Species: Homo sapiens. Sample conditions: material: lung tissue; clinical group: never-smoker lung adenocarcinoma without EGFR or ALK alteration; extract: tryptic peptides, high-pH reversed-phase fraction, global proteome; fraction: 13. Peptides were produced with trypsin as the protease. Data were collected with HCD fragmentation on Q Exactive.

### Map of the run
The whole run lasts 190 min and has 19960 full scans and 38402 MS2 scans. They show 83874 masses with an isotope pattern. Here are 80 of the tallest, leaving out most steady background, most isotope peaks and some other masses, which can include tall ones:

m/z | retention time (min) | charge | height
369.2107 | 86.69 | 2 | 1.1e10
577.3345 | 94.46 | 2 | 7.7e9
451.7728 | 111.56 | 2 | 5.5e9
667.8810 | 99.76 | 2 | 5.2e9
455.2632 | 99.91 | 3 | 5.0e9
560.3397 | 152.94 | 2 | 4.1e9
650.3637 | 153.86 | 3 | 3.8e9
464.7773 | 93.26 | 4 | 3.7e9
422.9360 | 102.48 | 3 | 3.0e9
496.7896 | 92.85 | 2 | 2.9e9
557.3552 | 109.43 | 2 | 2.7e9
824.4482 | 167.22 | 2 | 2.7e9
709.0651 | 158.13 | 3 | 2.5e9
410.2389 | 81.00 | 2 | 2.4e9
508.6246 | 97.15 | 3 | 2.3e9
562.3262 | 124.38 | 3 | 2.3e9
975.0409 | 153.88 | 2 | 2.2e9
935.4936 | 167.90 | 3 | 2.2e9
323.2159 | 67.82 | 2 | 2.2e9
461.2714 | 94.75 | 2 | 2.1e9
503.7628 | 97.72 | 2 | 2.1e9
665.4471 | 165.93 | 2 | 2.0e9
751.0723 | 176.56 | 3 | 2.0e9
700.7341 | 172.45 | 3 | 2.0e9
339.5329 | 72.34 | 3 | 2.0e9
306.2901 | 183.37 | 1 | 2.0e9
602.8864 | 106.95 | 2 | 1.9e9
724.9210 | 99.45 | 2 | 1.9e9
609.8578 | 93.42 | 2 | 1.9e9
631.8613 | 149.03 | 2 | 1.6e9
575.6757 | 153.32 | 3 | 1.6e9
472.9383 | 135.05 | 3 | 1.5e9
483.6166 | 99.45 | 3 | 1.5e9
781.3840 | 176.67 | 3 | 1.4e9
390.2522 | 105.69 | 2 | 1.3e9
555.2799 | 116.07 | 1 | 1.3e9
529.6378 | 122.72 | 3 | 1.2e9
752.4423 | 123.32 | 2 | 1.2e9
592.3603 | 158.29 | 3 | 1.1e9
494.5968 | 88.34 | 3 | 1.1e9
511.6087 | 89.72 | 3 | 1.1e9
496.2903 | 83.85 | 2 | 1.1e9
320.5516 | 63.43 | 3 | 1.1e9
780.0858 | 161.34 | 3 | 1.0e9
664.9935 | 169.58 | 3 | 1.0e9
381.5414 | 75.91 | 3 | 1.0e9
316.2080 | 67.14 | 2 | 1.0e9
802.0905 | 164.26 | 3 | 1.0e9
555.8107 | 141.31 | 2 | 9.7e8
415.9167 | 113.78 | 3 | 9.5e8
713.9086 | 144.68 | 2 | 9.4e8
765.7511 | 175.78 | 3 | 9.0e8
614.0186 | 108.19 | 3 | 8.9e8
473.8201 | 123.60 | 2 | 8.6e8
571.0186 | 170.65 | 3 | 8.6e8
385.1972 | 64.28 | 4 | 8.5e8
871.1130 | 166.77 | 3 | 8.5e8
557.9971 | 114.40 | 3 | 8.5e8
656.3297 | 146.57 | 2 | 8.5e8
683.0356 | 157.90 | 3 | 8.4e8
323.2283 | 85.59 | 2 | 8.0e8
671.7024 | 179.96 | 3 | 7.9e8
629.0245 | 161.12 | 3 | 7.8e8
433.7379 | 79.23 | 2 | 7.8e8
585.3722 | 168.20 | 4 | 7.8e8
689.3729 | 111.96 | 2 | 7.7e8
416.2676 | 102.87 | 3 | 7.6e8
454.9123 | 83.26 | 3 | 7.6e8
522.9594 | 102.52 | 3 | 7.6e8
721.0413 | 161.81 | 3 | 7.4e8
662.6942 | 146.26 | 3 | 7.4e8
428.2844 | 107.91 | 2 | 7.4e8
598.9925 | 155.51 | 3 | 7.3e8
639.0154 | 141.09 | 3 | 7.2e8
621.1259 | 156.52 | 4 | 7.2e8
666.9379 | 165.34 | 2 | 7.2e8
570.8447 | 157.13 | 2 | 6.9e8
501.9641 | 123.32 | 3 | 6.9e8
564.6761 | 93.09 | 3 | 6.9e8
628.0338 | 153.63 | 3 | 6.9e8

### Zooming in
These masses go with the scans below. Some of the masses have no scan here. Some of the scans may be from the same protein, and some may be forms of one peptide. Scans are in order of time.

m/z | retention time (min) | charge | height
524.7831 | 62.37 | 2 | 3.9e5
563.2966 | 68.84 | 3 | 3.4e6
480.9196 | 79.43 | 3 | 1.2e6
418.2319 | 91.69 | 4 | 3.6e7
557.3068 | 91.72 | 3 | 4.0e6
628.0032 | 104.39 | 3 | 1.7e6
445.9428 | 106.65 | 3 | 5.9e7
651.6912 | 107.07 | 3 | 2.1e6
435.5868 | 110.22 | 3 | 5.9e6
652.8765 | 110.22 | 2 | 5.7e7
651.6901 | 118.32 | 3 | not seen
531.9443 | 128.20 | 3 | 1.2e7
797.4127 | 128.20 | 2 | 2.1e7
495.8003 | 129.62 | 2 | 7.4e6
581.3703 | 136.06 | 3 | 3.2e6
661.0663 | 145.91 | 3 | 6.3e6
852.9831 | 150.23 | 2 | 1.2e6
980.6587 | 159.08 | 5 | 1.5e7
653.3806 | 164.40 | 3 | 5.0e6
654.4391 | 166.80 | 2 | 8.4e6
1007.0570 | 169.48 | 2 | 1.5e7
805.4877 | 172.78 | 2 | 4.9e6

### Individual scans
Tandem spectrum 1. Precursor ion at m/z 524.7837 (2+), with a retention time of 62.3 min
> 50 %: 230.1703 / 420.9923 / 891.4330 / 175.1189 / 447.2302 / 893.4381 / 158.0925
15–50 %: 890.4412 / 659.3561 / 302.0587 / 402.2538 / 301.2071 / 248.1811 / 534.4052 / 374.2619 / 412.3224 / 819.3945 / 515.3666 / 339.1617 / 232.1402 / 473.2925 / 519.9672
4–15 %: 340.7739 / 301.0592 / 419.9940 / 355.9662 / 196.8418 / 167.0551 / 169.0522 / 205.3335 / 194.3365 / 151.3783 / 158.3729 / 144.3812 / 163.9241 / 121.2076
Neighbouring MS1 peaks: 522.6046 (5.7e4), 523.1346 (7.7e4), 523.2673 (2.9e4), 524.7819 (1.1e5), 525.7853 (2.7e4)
ID: (+229.16)-ATAEGSAGR
Reliability: 0.99
From: Rab11 family-interacting protein 1 (RAB11FIP1, Q6WKZ4)
Marked peaks: 158.0925 y1-NH3+, 175.1189 y1+, 230.1703 tag ion, 232.1402 y2+, 301.2071 b1+, 374.2619 a2+, 402.2538 b2+, 447.2302 y5+, 473.2925 b3+, 659.3561 b5+

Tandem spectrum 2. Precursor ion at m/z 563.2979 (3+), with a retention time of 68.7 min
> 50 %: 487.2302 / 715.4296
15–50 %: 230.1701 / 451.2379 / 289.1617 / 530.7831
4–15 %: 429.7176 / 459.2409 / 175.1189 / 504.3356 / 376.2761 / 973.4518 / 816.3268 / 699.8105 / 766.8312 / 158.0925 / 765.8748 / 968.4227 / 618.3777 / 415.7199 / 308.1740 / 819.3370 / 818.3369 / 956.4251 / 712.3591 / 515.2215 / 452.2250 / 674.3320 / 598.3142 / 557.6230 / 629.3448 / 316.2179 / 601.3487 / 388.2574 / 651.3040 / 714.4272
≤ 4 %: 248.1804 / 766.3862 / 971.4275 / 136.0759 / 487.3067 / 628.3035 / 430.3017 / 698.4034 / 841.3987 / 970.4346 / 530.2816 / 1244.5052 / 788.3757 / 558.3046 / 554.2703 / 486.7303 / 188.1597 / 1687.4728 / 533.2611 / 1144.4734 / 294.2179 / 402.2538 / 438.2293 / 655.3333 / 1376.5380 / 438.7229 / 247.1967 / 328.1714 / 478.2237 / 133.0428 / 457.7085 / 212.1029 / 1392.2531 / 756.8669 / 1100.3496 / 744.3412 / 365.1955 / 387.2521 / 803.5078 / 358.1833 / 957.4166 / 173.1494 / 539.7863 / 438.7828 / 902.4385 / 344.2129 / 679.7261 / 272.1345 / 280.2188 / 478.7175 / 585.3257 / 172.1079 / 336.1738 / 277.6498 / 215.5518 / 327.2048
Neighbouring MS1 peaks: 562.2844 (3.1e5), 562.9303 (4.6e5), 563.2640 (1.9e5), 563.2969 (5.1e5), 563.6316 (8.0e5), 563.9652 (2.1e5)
ID: (+229.16)-NDRGGEDPNQK(+229.16)
Reliability: 0.99
From: Cullin-2 (CUL2, Q13617)
Marked peaks: 212.1029 internal-PN, 230.1701 tag ion, 272.1345 internal-DR, 308.1740 b3++, 316.2179 a1+, 328.1714 b4-NH3++, 344.2129 b1+, 365.1955 b5++, 376.2761 y1+, 429.7176 b6++, 459.2409 b2+, 478.2237 b7-H2O++, 478.7175 b7-NH3++, 487.2302 b7++, 487.3067 y2-NH3+, 504.3356 y2+, 557.6230 parent-NH3+++, 598.3142 b3-NH3+, 601.3487 y3-NH3+, 618.3777 y3+, 655.3333 b4-NH3+, 698.4034 y4-NH3+, 712.3591 b5-NH3+, 715.4296 y4+, 841.3987 b6-NH3+, 956.4251 b7-NH3+, 973.4518 b7+

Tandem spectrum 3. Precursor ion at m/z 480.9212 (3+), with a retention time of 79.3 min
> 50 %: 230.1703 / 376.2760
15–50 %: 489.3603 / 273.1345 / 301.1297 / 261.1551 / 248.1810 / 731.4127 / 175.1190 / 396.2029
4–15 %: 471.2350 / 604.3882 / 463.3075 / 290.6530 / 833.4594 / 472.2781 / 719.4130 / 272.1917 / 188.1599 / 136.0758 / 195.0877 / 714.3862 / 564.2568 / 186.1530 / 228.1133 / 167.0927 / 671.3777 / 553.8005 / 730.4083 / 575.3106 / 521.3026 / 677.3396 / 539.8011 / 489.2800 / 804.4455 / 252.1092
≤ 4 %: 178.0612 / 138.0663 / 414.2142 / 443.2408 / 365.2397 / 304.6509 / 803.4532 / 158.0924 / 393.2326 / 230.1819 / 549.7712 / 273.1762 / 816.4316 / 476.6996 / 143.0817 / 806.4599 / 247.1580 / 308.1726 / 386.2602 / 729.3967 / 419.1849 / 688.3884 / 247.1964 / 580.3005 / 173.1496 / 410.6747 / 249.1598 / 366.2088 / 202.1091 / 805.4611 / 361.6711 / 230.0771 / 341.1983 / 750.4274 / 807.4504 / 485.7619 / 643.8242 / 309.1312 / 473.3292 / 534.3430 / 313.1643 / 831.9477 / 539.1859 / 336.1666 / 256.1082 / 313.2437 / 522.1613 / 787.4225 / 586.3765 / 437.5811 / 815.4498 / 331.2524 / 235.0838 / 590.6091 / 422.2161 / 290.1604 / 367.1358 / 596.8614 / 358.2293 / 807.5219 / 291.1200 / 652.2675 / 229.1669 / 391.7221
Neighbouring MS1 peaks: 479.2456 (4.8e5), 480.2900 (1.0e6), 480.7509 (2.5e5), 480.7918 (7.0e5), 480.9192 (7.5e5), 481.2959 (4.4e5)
ID: HYLGHNDDIK(+229.16)
Reliability: 0.99
From: Echinoderm microtubule-associated protein-like 2 (EML2, O95834)
Marked peaks: 136.0758 Imm-Y, 230.1703 tag ion, 273.1345 a2+, 301.1297 b2+, 304.6509 b5++, 308.1726 internal-LGH, 309.1312 internal-GHN, 361.6711 b6++, 367.1358 internal-HND, 376.2760 y1+, 396.2029 b3-H2O+, 410.6747 b7-NH3++, 414.2142 b3+, 419.1849 b7++, 422.2161 internal-LGHN, 443.2408 a4+, 471.2350 b4+, 476.6996 b8++, 485.7619 y6++, 489.3603 y2+, 586.3765 y3-H2O+, 604.3882 y3+, 719.4130 y4+, 815.4498 y5-H2O+, 816.4316 y5-NH3+, 833.4594 y5+

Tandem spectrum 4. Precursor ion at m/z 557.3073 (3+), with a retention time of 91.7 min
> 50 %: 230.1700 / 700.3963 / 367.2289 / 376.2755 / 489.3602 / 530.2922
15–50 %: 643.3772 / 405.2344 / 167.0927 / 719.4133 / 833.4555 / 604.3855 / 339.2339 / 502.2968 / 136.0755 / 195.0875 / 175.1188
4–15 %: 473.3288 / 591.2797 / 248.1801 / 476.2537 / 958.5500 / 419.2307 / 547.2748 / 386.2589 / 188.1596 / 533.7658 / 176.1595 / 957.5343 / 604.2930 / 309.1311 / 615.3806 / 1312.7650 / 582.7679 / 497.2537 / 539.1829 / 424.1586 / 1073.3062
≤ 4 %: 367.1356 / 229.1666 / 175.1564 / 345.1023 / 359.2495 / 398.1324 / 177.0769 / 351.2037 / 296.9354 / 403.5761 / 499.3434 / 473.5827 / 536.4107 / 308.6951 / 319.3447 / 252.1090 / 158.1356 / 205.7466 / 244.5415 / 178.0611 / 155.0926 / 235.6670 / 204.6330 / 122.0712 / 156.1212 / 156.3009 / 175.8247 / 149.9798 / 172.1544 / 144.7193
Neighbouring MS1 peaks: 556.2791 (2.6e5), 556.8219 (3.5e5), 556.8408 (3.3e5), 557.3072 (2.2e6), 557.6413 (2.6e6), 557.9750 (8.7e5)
Compared with scan 3, the neutral mass is about 229.16 Da heavier. The peaks in common include scan 3's y1+, y2+, y3+, y4+ and y5+. Moved by the same mass, divided by the ion's charge: that scan's b2+ to 530.2922, b3+ to 643.3772, b4+ to 700.3963, b5++ to 419.2307, b6++ to 476.2537.
ID: (+229.16)-HYLGHNDDIK(+229.16)
Reliability: 0.99
From: Echinoderm microtubule-associated protein-like 2 (EML2, O95834)
Marked peaks: 136.0755 Imm-Y, 167.0927 internal-GH-CO, 195.0875 internal-GH, 230.1700 tag ion, 252.1090 internal-HN, 309.1311 internal-GHN, 339.2339 a1+, 345.1023 internal-NDD, 351.2037 y4-H2O++, 359.2495 y1-NH3+, 367.1356 internal-HND, 367.2289 b1+, 376.2755 y1+, 419.2307 b5++, 424.1586 internal-GHND, 476.2537 b6++, 489.3602 y2+, 502.2968 a2+, 530.2922 b2+, 533.7658 b7++, 582.7679 b8-NH3++, 591.2797 b8++, 604.3855 y3+, 615.3806 a3+, 643.3772 b3+, 700.3963 b4+, 719.4133 y4+, 833.4555 y5+

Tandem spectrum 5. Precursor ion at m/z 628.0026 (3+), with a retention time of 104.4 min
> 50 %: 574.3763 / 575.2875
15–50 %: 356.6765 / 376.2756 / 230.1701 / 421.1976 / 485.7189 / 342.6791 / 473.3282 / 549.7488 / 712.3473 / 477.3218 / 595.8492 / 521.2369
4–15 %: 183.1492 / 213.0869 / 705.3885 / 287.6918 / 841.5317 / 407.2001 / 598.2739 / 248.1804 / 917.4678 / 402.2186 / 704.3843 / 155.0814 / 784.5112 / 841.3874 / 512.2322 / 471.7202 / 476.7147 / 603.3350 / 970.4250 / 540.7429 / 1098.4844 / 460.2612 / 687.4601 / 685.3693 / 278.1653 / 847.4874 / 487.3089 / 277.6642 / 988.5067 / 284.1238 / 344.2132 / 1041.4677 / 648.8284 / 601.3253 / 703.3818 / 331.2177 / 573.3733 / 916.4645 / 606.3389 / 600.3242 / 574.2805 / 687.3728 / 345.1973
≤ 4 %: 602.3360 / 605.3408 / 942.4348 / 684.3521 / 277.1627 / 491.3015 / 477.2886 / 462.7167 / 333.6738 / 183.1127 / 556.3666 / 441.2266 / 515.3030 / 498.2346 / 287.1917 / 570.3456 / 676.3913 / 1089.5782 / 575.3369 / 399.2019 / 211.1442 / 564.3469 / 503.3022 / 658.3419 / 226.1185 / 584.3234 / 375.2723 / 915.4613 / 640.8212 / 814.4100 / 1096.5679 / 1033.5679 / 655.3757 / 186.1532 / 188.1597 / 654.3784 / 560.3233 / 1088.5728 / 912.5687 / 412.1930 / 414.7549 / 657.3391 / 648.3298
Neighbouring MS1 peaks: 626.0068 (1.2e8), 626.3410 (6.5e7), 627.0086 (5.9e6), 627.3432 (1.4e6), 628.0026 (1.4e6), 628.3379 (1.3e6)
ID: (+229.16)-TEDHEEAGPLPTK(+229.16)
Reliability: 0.99
From: Transmembrane protein 59 (TMEM59, Q9BXS4)
Marked peaks: 155.0814 internal-GP, 183.1492 internal-PL-CO, 211.1442 internal-PL, 226.1185 internal-AGP, 230.1701 tag ion, 287.6918 y3++, 331.2177 b1+, 356.6765 b4++, 376.2756 y1+, 412.1930 b5-H2O++, 421.1976 b5++, 460.2612 b2+, 476.7147 b6-H2O++, 477.3218 y2+, 485.7189 b6++, 512.2322 b7-H2O++, 521.2369 b7++, 540.7429 b8-H2O++, 549.7488 b8++, 556.3666 y3-H2O+, 574.3763 y3+, 575.2875 b3+, 598.2739 b9++, 684.3521 a4+, 687.4601 y4+, 712.3473 b4+, 784.5112 y5+, 841.3874 b5+, 841.5317 y6+, 912.5687 y7+, 942.4348 a6+, 970.4250 b6+, 1041.4677 b7+, 1098.4844 b8+

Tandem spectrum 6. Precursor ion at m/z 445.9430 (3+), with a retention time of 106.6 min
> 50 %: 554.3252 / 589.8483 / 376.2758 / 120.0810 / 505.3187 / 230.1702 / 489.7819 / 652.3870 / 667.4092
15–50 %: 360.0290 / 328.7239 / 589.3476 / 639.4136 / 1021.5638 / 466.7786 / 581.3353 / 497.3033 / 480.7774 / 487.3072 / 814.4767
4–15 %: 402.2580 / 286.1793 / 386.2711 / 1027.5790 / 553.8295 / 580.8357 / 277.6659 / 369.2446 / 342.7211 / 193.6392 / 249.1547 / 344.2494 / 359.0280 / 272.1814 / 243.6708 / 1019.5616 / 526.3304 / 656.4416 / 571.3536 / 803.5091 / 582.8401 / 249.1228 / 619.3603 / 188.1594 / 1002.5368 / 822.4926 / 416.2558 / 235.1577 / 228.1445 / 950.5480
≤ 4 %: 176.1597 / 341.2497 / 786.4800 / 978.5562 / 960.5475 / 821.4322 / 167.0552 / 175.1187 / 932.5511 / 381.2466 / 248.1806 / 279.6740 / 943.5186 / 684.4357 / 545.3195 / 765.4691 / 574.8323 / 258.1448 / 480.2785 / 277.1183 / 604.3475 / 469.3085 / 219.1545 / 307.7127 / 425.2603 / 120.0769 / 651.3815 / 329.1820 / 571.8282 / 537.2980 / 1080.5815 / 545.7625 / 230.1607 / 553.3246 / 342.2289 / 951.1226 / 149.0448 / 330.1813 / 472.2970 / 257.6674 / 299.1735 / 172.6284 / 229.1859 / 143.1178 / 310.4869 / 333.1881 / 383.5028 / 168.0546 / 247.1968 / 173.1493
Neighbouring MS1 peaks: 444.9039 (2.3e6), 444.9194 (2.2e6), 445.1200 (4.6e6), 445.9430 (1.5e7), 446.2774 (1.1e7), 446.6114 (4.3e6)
ID: (+229.16)-RQGLFEK(+229.16)
Reliability: 0.99
From: Echinoderm microtubule-associated protein-like 2 (EML2, O95834)
Marked peaks: 120.0810 Imm-F, 193.6392 b1++, 230.1702 tag ion, 249.1228 internal-FE-CO, 249.1547 b2-NH3++, 257.6674 b2++, 277.1183 internal-FE, 277.6659 b3-NH3++, 286.1793 b3++, 299.1735 internal-QGL, 342.7211 b4++, 376.2758 y1+, 386.2711 b1+, 416.2558 b5++, 466.7786 y6-H2O++, 480.7774 b6++, 487.3072 y2-H2O+, 497.3033 b2-NH3+, 505.3187 y2+, 554.3252 b3-NH3+, 571.3536 b3+, 652.3870 y3+, 656.4416 a4+, 667.4092 b4-NH3+, 684.4357 b4+, 765.4691 y4+, 814.4767 b5-NH3+, 822.4926 y5+, 932.5511 a6+, 943.5186 b6-NH3+, 950.5480 y6+, 960.5475 b6+

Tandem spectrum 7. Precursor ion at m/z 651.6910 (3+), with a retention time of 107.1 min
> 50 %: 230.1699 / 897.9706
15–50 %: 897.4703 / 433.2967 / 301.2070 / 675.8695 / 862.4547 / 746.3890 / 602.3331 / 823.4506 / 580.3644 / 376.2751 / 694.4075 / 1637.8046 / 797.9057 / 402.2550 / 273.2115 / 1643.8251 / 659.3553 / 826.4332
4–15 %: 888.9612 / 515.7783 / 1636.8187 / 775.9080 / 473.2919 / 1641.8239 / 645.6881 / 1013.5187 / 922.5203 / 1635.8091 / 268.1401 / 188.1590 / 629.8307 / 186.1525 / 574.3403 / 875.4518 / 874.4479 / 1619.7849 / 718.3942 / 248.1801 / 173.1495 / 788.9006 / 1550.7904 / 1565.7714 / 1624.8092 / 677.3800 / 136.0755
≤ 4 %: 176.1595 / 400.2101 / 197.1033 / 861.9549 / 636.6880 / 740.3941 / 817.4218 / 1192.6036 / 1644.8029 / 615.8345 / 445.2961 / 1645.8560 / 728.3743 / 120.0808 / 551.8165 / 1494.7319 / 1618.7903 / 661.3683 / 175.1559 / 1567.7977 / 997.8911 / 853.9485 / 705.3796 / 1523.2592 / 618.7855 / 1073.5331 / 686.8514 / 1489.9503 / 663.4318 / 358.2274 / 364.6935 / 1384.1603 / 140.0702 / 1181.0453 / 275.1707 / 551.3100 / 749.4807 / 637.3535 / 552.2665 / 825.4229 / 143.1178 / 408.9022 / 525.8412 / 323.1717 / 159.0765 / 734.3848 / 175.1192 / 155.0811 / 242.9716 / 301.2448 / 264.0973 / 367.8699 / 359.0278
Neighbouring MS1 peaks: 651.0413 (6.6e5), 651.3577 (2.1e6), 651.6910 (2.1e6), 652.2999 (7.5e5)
ID: (+229.16)-ATAEGSAGRVENFGK(+229.16) as its M+1 isotope
Reliability: 0.99
From: Rab11 family-interacting protein 1 (RAB11FIP1, Q6WKZ4)
Marked peaks: 120.0808 Imm-F, 159.0765 internal-SA, 230.1699 tag ion, 273.2115 a1+, 301.2070 b1+, 376.2751 y1+, 402.2550 b2+, 433.2967 y2+, 445.2961 a3+, 473.2919 b3+, 515.7783 b9++, 574.3403 a4+, 580.3644 y3+, 602.3331 b4+, 629.8307 b11++, 645.6881 parent-NH3+++, 659.3553 b5+, 675.8695 y11++, 677.3800 y4-NH3+, 686.8514 b12++, 694.4075 y4+, 718.3942 a6+, 728.3743 b6-H2O+, 740.3941 y12++, 746.3890 b6+, 775.9080 y13++, 788.9006 b14++, 817.4218 b7+, 823.4506 y5+, 826.4332 y14++, 874.4479 b8+, 875.4518 b8+ 13C, 922.5203 y6+, 1013.5187 b9-NH3+

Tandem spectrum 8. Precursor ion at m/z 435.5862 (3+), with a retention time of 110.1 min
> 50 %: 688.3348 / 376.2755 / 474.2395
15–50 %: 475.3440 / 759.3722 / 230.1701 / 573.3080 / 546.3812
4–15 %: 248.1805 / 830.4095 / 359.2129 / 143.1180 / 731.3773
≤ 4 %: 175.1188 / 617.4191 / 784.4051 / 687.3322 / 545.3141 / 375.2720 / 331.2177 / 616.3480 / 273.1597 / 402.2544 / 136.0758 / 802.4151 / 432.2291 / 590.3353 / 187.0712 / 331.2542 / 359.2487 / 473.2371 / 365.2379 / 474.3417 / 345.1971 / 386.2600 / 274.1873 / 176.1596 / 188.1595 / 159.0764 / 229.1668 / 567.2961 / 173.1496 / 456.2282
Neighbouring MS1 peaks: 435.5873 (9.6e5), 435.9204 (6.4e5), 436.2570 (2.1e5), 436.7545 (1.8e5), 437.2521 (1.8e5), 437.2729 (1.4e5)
ID: (+229.16)-EDVDAAVK(+229.16)
Reliability: 0.99
From: Bifunctional glutamate/proline--tRNA ligase (EPRS1, P07814)
Marked peaks: 159.0764 internal-DA-CO, 187.0712 internal-DA, 230.1701 tag ion, 331.2177 a1+, 359.2129 b1+, 359.2487 y1-NH3+, 376.2755 y1+, 456.2282 b2-H2O+, 474.2395 b2+, 475.3440 y2+, 545.3141 a3+, 546.3812 y3+, 573.3080 b3+, 617.4191 y4+, 688.3348 b4+, 731.3773 a5+, 759.3722 b5+, 802.4151 a6+, 830.4095 b6+

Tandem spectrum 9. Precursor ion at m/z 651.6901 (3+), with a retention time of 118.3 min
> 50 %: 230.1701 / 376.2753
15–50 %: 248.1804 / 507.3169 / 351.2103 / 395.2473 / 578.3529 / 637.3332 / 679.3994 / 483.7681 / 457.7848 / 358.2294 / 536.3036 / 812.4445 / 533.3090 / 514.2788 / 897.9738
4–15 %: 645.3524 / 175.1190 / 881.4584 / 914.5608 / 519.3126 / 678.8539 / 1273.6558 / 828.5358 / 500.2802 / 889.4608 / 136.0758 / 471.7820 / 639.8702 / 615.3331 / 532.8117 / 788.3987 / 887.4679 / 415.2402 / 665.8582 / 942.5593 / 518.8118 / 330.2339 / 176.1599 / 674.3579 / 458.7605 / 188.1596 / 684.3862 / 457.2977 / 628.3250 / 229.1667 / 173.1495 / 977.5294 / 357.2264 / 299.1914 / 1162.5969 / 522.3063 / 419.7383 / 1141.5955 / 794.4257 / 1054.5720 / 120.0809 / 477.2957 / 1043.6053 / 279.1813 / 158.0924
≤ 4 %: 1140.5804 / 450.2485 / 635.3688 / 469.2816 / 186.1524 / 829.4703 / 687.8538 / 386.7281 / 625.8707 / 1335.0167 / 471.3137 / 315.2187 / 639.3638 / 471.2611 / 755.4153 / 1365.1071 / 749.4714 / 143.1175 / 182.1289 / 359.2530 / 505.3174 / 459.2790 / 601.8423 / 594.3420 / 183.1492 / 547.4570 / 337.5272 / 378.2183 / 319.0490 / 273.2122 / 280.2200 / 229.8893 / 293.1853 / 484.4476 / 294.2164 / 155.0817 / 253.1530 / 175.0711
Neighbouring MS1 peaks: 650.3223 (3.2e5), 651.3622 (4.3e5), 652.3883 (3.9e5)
ID: (+229.16)-LRSDAGLESDTAMK(+229.16) as its M+1 isotope
Reliability: 0.99
From: Nucleolar RNA helicase 2 (DDX21, Q9NR30)
Marked peaks: 230.1701 tag ion, 351.2103 b4++, 359.2530 y1-NH3+, 376.2753 y1+, 378.2183 b5-NH3++, 386.7281 b5++, 415.2402 b6++, 471.7820 b7++, 507.3169 y2+, 536.3036 b8++, 578.3529 y3+, 628.3250 b10-H2O++, 637.3332 b10++, 645.3524 parent-H2O+++, 678.8539 b11-H2O++, 679.3994 y4+, 684.3862 b4-NH3+, 687.8538 b11++, 794.4257 y5+, 812.4445 b6-NH3+, 829.4703 b6+, 881.4584 y6+, 914.5608 a7+, 942.5593 b7+, 1054.5720 b8-NH3+, 1141.5955 b9-NH3+, 1162.5969 y9-H2O+, 1273.6558 b10+

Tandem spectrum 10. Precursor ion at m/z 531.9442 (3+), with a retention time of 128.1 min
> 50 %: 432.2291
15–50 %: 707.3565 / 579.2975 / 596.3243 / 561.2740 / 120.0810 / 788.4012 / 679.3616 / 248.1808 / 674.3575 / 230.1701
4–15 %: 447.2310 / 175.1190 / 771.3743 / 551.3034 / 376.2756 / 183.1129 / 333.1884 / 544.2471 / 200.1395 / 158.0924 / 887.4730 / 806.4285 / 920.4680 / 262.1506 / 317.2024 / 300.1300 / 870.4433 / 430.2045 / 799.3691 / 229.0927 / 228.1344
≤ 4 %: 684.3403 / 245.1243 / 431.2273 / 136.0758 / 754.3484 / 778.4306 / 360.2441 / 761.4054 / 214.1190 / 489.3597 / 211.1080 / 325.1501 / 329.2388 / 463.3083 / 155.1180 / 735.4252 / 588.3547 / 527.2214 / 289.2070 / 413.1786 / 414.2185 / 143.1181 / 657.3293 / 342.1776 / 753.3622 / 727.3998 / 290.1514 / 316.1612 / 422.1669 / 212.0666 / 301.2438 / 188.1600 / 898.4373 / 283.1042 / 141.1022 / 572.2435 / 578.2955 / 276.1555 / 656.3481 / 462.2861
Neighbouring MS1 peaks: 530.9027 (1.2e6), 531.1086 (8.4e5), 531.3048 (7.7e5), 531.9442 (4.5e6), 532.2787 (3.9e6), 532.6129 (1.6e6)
ID: (+229.16)-SDFQVNLNNASR
Reliability: 0.99
From: Catenin delta-1 (CTNND1, O60716)
Marked peaks: 120.0810 Imm-F, 158.0924 y1-NH3+, 175.1190 y1+, 200.1395 internal-QV-CO, 214.1190 internal-VN, 228.1344 internal-QV, 229.0927 internal-NN, 230.1701 tag ion, 245.1243 y2-NH3+, 262.1506 y2+, 289.2070 a1+, 300.1300 internal-NNA, 316.1612 y3-NH3+, 317.2024 b1+, 333.1884 y3+, 342.1776 internal-QVN, 414.2185 b2-H2O+, 430.2045 y4-NH3+, 432.2291 b2+, 447.2310 y4+, 544.2471 y5-NH3+, 551.3034 a3+, 561.2740 y5+, 579.2975 b3+, 656.3481 y6-H2O+, 657.3293 y6-NH3+, 674.3575 y6+, 679.3616 a4+, 707.3565 b4+, 771.3743 y7-NH3+, 778.4306 a5+, 788.4012 y7+, 806.4285 b5+, 870.4433 y8-NH3+, 887.4730 y8+, 920.4680 b6+

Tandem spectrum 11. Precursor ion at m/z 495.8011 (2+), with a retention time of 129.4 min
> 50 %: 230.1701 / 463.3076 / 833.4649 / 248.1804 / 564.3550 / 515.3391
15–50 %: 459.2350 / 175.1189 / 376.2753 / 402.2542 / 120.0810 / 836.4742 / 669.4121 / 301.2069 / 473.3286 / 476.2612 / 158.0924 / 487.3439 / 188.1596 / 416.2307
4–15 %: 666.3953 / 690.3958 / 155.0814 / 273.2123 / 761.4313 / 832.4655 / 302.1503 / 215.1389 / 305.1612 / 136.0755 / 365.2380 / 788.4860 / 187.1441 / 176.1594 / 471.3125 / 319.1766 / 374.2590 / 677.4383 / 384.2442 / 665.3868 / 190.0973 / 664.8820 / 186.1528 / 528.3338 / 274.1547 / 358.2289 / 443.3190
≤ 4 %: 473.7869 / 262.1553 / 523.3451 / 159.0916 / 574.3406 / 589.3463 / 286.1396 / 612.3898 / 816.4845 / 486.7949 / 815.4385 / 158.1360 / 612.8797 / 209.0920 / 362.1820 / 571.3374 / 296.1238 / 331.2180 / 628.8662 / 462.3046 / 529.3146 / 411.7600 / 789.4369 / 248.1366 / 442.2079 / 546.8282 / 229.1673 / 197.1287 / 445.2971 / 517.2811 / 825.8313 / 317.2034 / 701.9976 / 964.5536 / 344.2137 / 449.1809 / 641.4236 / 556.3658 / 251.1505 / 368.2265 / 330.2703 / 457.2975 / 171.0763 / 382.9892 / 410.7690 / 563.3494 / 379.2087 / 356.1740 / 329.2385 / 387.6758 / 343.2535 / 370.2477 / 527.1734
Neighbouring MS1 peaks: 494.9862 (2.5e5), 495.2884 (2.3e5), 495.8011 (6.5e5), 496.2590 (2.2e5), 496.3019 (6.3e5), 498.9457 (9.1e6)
ID: (+229.16)-ATLPGFR
Reliability: 0.99
From: Beta-galactoside alpha-2,6-sialyltransferase 1 (ST6GAL1, P15907)
Marked peaks: 120.0810 Imm-F, 158.0924 y1-NH3+, 175.1189 y1+, 230.1701 tag ion, 273.2123 a1+, 301.2069 b1+, 302.1503 internal-PGF, 305.1612 y2-NH3+, 362.1820 y3-NH3+, 374.2590 a2+, 379.2087 y3+, 384.2442 b2-H2O+, 402.2542 b2+, 459.2350 y4-NH3+, 476.2612 y4+, 486.7949 parent-H2O++, 487.3439 a3+, 515.3391 b3+, 589.3463 y5+, 612.3898 b4+, 669.4121 b5+, 690.3958 y6+, 788.4860 a6+, 816.4845 b6+

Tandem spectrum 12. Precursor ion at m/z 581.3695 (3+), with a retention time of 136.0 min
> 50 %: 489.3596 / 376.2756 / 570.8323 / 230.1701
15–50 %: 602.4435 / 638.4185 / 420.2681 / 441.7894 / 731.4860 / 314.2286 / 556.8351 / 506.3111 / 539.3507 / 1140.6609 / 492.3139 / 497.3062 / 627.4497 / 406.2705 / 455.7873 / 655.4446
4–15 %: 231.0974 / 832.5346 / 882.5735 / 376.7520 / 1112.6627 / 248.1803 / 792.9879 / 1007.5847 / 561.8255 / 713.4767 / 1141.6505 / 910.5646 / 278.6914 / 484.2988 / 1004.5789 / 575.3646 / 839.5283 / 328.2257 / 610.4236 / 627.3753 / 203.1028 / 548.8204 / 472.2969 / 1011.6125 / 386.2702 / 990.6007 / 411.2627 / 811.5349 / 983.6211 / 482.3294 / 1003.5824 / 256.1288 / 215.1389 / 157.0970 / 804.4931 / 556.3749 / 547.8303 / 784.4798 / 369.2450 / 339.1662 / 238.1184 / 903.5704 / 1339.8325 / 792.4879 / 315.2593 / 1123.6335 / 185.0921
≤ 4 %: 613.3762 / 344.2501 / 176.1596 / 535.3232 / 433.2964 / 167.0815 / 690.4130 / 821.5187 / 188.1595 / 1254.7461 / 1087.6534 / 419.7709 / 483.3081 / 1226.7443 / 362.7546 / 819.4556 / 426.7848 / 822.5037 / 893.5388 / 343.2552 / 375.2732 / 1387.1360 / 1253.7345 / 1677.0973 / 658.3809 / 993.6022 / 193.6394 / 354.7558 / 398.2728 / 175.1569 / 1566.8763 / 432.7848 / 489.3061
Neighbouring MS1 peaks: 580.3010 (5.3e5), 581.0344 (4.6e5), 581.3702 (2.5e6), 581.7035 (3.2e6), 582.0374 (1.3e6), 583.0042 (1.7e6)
ID: (+229.16)-RIGVPSATEIIK(+229.16)
Reliability: 0.99
From: Nucleolar RNA helicase 2 (DDX21, Q9NR30)
Marked peaks: 157.0970 internal-GV, 167.0815 internal-PS-H2O, 185.0921 internal-PS, 193.6394 b1++, 203.1028 internal-TE-CO, 230.1701 tag ion, 231.0974 internal-TE, 238.1184 internal-PSA-H2O, 256.1288 internal-PSA, 278.6914 b3++, 328.2257 b4++, 376.2756 y1+, 376.7520 b5++, 386.2702 b1+, 411.2627 b6-H2O++, 420.2681 b6++, 455.7873 b7++, 482.3294 b2-NH3+, 489.3596 y2+, 497.3062 b8-H2O++, 506.3111 b8++, 535.3232 y8-H2O++, 539.3507 b3-NH3+, 556.3749 b3+, 561.8255 b9-H2O++, 570.8323 b9++, 575.3646 parent-H2O+++, 602.4435 y3+, 613.3762 y10-H2O++, 627.3753 b10++, 627.4497 a4+, 638.4185 b4-NH3+, 655.4446 b4+, 713.4767 y4-H2O+, 731.4860 y4+, 811.5349 a6+, 821.5187 b6-H2O+, 822.5037 b6-NH3+, 832.5346 y5+, 839.5283 b6+, 882.5735 a7+, 893.5388 b7-NH3+, 903.5704 y6+, 910.5646 b7+, 983.6211 a8+, 990.6007 y7+, 993.6022 b8-H2O+, 1011.6125 b8+, 1087.6534 y8+, 1112.6627 a9+, 1123.6335 b9-NH3+, 1140.6609 b9+, 1253.7345 b10+, 1254.7461 b10+ 13C

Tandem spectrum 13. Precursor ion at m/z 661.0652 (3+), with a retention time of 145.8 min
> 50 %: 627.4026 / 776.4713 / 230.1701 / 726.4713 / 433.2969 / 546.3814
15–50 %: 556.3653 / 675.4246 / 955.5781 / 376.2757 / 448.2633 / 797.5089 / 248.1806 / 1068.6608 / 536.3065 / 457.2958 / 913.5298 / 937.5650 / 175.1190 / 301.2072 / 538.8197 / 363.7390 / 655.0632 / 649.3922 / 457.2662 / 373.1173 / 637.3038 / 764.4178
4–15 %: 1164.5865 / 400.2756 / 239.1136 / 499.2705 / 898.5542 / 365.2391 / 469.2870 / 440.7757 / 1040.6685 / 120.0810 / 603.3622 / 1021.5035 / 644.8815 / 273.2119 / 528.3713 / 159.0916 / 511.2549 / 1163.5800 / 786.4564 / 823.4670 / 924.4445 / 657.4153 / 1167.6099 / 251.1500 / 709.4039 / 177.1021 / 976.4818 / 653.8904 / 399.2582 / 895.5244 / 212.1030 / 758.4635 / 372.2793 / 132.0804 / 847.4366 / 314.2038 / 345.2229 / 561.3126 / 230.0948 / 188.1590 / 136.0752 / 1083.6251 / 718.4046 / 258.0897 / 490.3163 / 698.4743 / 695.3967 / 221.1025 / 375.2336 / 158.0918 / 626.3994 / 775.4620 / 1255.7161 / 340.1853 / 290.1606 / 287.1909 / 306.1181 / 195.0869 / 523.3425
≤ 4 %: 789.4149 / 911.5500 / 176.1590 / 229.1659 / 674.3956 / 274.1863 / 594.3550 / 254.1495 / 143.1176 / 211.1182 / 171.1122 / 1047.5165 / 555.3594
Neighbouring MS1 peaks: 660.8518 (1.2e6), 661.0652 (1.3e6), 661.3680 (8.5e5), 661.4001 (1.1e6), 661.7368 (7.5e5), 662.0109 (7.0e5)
ID: (+229.16)-AVGVAVATGLHTELGK(+229.16)
Reliability: 0.99
From: Sarcoplasmic/endoplasmic reticulum calcium ATPase 3 (ATP2A3, Q93084)
Marked peaks: 143.1176 internal-VA-CO, 171.1122 internal-VA, 211.1182 internal-HT-CO, 221.1025 internal-HT-H2O, 230.1701 tag ion, 239.1136 internal-HT, 251.1500 internal-LH, 273.2119 a1+, 301.2072 b1+, 372.2793 a2+, 376.2757 y1+, 400.2756 b2+, 433.2969 y2+, 448.2633 y6-H2O++, 457.2662 y6++, 457.2958 b3+, 528.3713 y3-H2O+, 546.3814 y3+, 556.3653 b4+, 594.3550 b11-H2O++, 603.3622 b11++, 627.4026 b5+, 644.8815 b12-H2O++, 653.8904 b12++, 655.0632 parent-H2O+++, 657.4153 y4-H2O+, 675.4246 y4+, 698.4743 a6+, 709.4039 b13-H2O++, 718.4046 b13++, 726.4713 b6+, 758.4635 y5-H2O+, 776.4713 y5+, 797.5089 b7+, 895.5244 y6-H2O+, 898.5542 b8+, 913.5298 y6+, 937.5650 b9-H2O+, 955.5781 b9+, 1040.6685 a10+, 1068.6608 b10+, 1255.7161 y10+

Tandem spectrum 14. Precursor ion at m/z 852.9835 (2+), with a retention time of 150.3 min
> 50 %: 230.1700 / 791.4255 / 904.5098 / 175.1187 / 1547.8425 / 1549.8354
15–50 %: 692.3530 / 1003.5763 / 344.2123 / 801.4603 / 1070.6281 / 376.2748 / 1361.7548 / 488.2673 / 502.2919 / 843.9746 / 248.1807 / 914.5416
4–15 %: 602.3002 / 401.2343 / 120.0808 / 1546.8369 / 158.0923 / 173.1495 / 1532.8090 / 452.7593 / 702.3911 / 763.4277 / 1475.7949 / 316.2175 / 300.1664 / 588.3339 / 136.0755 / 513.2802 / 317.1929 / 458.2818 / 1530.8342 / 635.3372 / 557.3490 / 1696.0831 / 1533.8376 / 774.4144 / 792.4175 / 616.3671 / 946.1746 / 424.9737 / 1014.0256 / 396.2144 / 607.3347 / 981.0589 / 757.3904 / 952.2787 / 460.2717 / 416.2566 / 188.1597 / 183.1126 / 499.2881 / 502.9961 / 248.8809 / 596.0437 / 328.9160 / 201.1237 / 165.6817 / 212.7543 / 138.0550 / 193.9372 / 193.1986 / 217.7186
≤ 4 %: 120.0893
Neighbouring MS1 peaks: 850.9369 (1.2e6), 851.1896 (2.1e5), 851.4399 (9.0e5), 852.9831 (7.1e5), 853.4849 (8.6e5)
ID: (+229.16)-NGSFGVLVATNVAAR
Reliability: 0.99
From: Nucleolar RNA helicase 2 (DDX21, Q9NR30)
Marked peaks: 120.0808 Imm-F, 158.0923 y1-NH3+, 175.1187 y1+, 230.1700 tag ion, 300.1664 y3-NH3+, 316.2175 a1+, 317.1929 y3+, 344.2123 b1+, 401.2343 b2+, 416.2566 y4+, 460.2717 a3+, 488.2673 b3+, 513.2802 y5-NH3+, 635.3372 b4+, 692.3530 b5+, 702.3911 y7+, 763.4277 a6+, 791.4255 b6+, 801.4603 y8+, 843.9746 parent-H2O++, 904.5098 b7+, 914.5416 y9+, 1003.5763 b8+, 1070.6281 y11+, 1361.7548 y14+, 1530.8342 b14+

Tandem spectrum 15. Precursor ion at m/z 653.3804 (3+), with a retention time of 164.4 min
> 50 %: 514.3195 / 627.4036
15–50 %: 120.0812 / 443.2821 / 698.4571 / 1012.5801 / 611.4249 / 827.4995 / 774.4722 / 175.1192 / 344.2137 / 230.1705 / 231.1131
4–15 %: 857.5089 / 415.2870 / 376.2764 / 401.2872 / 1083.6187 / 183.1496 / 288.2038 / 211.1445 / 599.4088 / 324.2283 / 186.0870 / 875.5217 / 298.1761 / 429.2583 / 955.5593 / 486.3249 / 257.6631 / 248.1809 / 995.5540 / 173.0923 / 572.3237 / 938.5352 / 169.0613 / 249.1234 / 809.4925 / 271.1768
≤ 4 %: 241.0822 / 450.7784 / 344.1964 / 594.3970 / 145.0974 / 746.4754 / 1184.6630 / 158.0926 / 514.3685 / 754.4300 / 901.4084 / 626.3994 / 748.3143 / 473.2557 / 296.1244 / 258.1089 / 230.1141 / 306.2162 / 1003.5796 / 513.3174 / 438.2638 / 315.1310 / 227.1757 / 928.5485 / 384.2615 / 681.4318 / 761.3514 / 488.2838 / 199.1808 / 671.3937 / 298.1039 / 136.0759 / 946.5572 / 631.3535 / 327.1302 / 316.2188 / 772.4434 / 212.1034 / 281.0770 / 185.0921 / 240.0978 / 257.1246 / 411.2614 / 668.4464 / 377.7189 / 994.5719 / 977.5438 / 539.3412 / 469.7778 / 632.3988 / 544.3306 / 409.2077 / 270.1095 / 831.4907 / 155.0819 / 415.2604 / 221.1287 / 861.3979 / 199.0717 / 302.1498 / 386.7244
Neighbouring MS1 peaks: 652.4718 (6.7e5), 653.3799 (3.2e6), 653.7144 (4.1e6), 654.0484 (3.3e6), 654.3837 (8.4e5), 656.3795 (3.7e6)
ID: (+229.16)-NVAIFTAGQESPIILR
Reliability: 0.99
From: E3 ubiquitin-protein ligase UBR5 (UBR5, O95071)
Marked peaks: 120.0812 Imm-F, 145.0974 internal-TA-CO, 155.0819 internal-TA-H2O, 158.0926 y1-NH3+, 173.0923 internal-TA, 175.1192 y1+, 183.1496 internal-PI-CO, 185.0921 internal-SP, 186.0870 internal-GQ, 199.1808 internal-II-CO, 211.1445 internal-PI, 212.1034 internal-TAG-H2O, 221.1287 internal-FT-CO, 227.1757 internal-II, 230.1141 internal-TAG, 230.1705 tag ion, 231.1131 internal-FT-H2O, 240.0978 internal-QE-H2O, 249.1234 internal-FT, 257.1246 internal-AGQ, 258.1089 internal-QE, 271.1768 y2-NH3+, 288.2038 y2+, 298.1761 internal-SPI, 306.2162 y5++, 315.1310 internal-GQE, 316.2188 a1+, 324.2283 internal-PII, 344.2137 b1+, 384.2615 y3-NH3+, 401.2872 y3+, 411.2614 internal-SPII, 415.2870 a2+, 443.2821 b2+, 486.3249 a3+, 514.3195 b3+, 514.3685 y4+, 594.3970 y5-NH3+, 599.4088 a4+, 611.4249 y5+, 627.4036 b4+, 681.4318 y6-NH3+, 698.4571 y6+, 746.4754 a5+, 774.4722 b5+, 809.4925 y7-H2O+, 827.4995 y7+, 857.5089 b6-H2O+, 875.5217 b6+, 928.5485 b7-H2O+, 938.5352 y8-NH3+, 946.5572 b7+, 955.5593 y8+, 994.5719 y9-H2O+, 995.5540 y9-NH3+, 1003.5796 b8+, 1012.5801 y9+, 1083.6187 y10+, 1184.6630 y11+

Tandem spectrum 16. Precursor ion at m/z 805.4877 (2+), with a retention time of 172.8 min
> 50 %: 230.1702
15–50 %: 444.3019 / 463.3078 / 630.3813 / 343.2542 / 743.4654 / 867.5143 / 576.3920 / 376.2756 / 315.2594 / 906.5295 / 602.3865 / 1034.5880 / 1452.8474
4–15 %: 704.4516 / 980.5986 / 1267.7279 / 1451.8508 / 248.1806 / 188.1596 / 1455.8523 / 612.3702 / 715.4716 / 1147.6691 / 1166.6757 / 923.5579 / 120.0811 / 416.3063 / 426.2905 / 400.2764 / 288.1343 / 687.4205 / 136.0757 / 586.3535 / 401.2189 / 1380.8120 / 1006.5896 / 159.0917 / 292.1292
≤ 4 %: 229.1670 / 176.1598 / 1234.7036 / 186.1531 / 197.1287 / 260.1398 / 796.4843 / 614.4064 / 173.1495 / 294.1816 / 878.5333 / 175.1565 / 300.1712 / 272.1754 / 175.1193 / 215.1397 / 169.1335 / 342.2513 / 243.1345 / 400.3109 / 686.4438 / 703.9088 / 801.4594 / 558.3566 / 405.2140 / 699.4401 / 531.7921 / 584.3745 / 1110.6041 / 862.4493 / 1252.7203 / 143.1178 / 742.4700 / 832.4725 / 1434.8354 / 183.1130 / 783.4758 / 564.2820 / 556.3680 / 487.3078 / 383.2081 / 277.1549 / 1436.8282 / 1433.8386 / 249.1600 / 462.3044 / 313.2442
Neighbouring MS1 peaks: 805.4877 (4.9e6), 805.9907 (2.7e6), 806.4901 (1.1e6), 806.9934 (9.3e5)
ID: (+229.16)-LTWLYQLSK(+229.16)
Reliability: 0.99
From: Cullin-1 (CUL1, Q13616)
Marked peaks: 136.0757 Imm-Y, 159.0917 Imm-W, 230.1702 tag ion, 249.1600 internal-LY-CO, 260.1398 internal-TW-CO, 272.1754 internal-WL-CO, 277.1549 internal-LY, 288.1343 internal-TW, 292.1292 internal-YQ, 300.1712 internal-WL, 315.2594 a1+, 343.2542 b1+, 376.2756 y1+, 383.2081 internal-TWL-H2O, 401.2189 internal-TWL, 405.2140 internal-LYQ, 416.3063 a2+, 426.2905 b2-H2O+, 444.3019 b2+, 463.3078 y2+, 564.2820 internal-TWLY, 576.3920 y3+, 602.3865 a3+, 612.3702 b3-H2O+, 630.3813 b3+, 686.4438 y4-H2O+, 687.4205 y4-NH3+, 704.4516 y4+, 715.4716 a4+, 743.4654 b4+, 796.4843 parent-H2O++, 867.5143 y5+, 878.5333 a5+, 906.5295 b5+, 980.5986 y6+, 1006.5896 a6+, 1034.5880 b6+, 1147.6691 b7+, 1166.6757 y7+, 1234.7036 b8+, 1267.7279 y8+

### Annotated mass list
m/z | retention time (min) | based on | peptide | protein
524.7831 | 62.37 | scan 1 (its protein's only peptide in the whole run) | (+229.16)-ATAEGSAGR | RAB11FIP1 (rests on one peptide)
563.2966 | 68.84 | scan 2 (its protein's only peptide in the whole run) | (+229.16)-NDRGGEDPNQK(+229.16) | CUL2 (rests on one peptide)
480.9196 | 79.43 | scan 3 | HYLGHNDDIK(+229.16) | EML2
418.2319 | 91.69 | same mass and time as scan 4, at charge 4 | (+229.16)-HYLGHNDDIK(+229.16) | EML2
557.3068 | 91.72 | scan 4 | (+229.16)-HYLGHNDDIK(+229.16) | EML2
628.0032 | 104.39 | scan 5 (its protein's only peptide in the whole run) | (+229.16)-TEDHEEAGPLPTK(+229.16) | TMEM59 (rests on one peptide)
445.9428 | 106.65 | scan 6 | (+229.16)-RQGLFEK(+229.16) | EML2
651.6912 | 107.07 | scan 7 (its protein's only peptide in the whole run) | (+229.16)-ATAEGSAGRVENFGK(+229.16) as its M+1 isotope | RAB11FIP1 (rests on one peptide)
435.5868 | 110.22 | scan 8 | (+229.16)-EDVDAAVK(+229.16) | EPRS1
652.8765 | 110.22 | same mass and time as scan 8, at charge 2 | (+229.16)-EDVDAAVK(+229.16) | EPRS1
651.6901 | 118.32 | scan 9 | (+229.16)-LRSDAGLESDTAMK(+229.16) as its M+1 isotope | DDX21
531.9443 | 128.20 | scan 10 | (+229.16)-SDFQVNLNNASR | CTNND1
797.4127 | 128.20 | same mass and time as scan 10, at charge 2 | (+229.16)-SDFQVNLNNASR | CTNND1
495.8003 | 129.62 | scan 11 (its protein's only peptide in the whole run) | (+229.16)-ATLPGFR | ST6GAL1 (rests on one peptide)
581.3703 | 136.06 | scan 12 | (+229.16)-RIGVPSATEIIK(+229.16) | DDX21
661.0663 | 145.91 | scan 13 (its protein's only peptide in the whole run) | (+229.16)-AVGVAVATGLHTELGK(+229.16) | ATP2A3 (rests on one peptide)
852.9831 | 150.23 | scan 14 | (+229.16)-NGSFGVLVATNVAAR | DDX21
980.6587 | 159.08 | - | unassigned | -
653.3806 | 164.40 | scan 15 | (+229.16)-NVAIFTAGQESPIILR | UBR5
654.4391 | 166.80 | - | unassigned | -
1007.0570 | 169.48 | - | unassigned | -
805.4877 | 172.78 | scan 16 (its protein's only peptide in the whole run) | (+229.16)-LTWLYQLSK(+229.16) | CUL1 (rests on one peptide)

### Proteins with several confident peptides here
- Scans 1 and 7: 2 peptides of Rab11 family-interacting protein 1 (RAB11FIP1, Q6WKZ4). These scans cover residues 1130-1144 of its 1283 residues.
- Scans 3, 4 and 6: 2 peptides of Echinoderm microtubule-associated protein-like 2 (EML2, O95834). These scans cover residues 100-109 and 242-248 of its 649 residues.
- Scans 9, 12 and 14: 3 peptides of Nucleolar RNA helicase 2 (DDX21, Q9NR30). These scans cover residues 5-18, 485-499 and 562-573 of its 783 residues.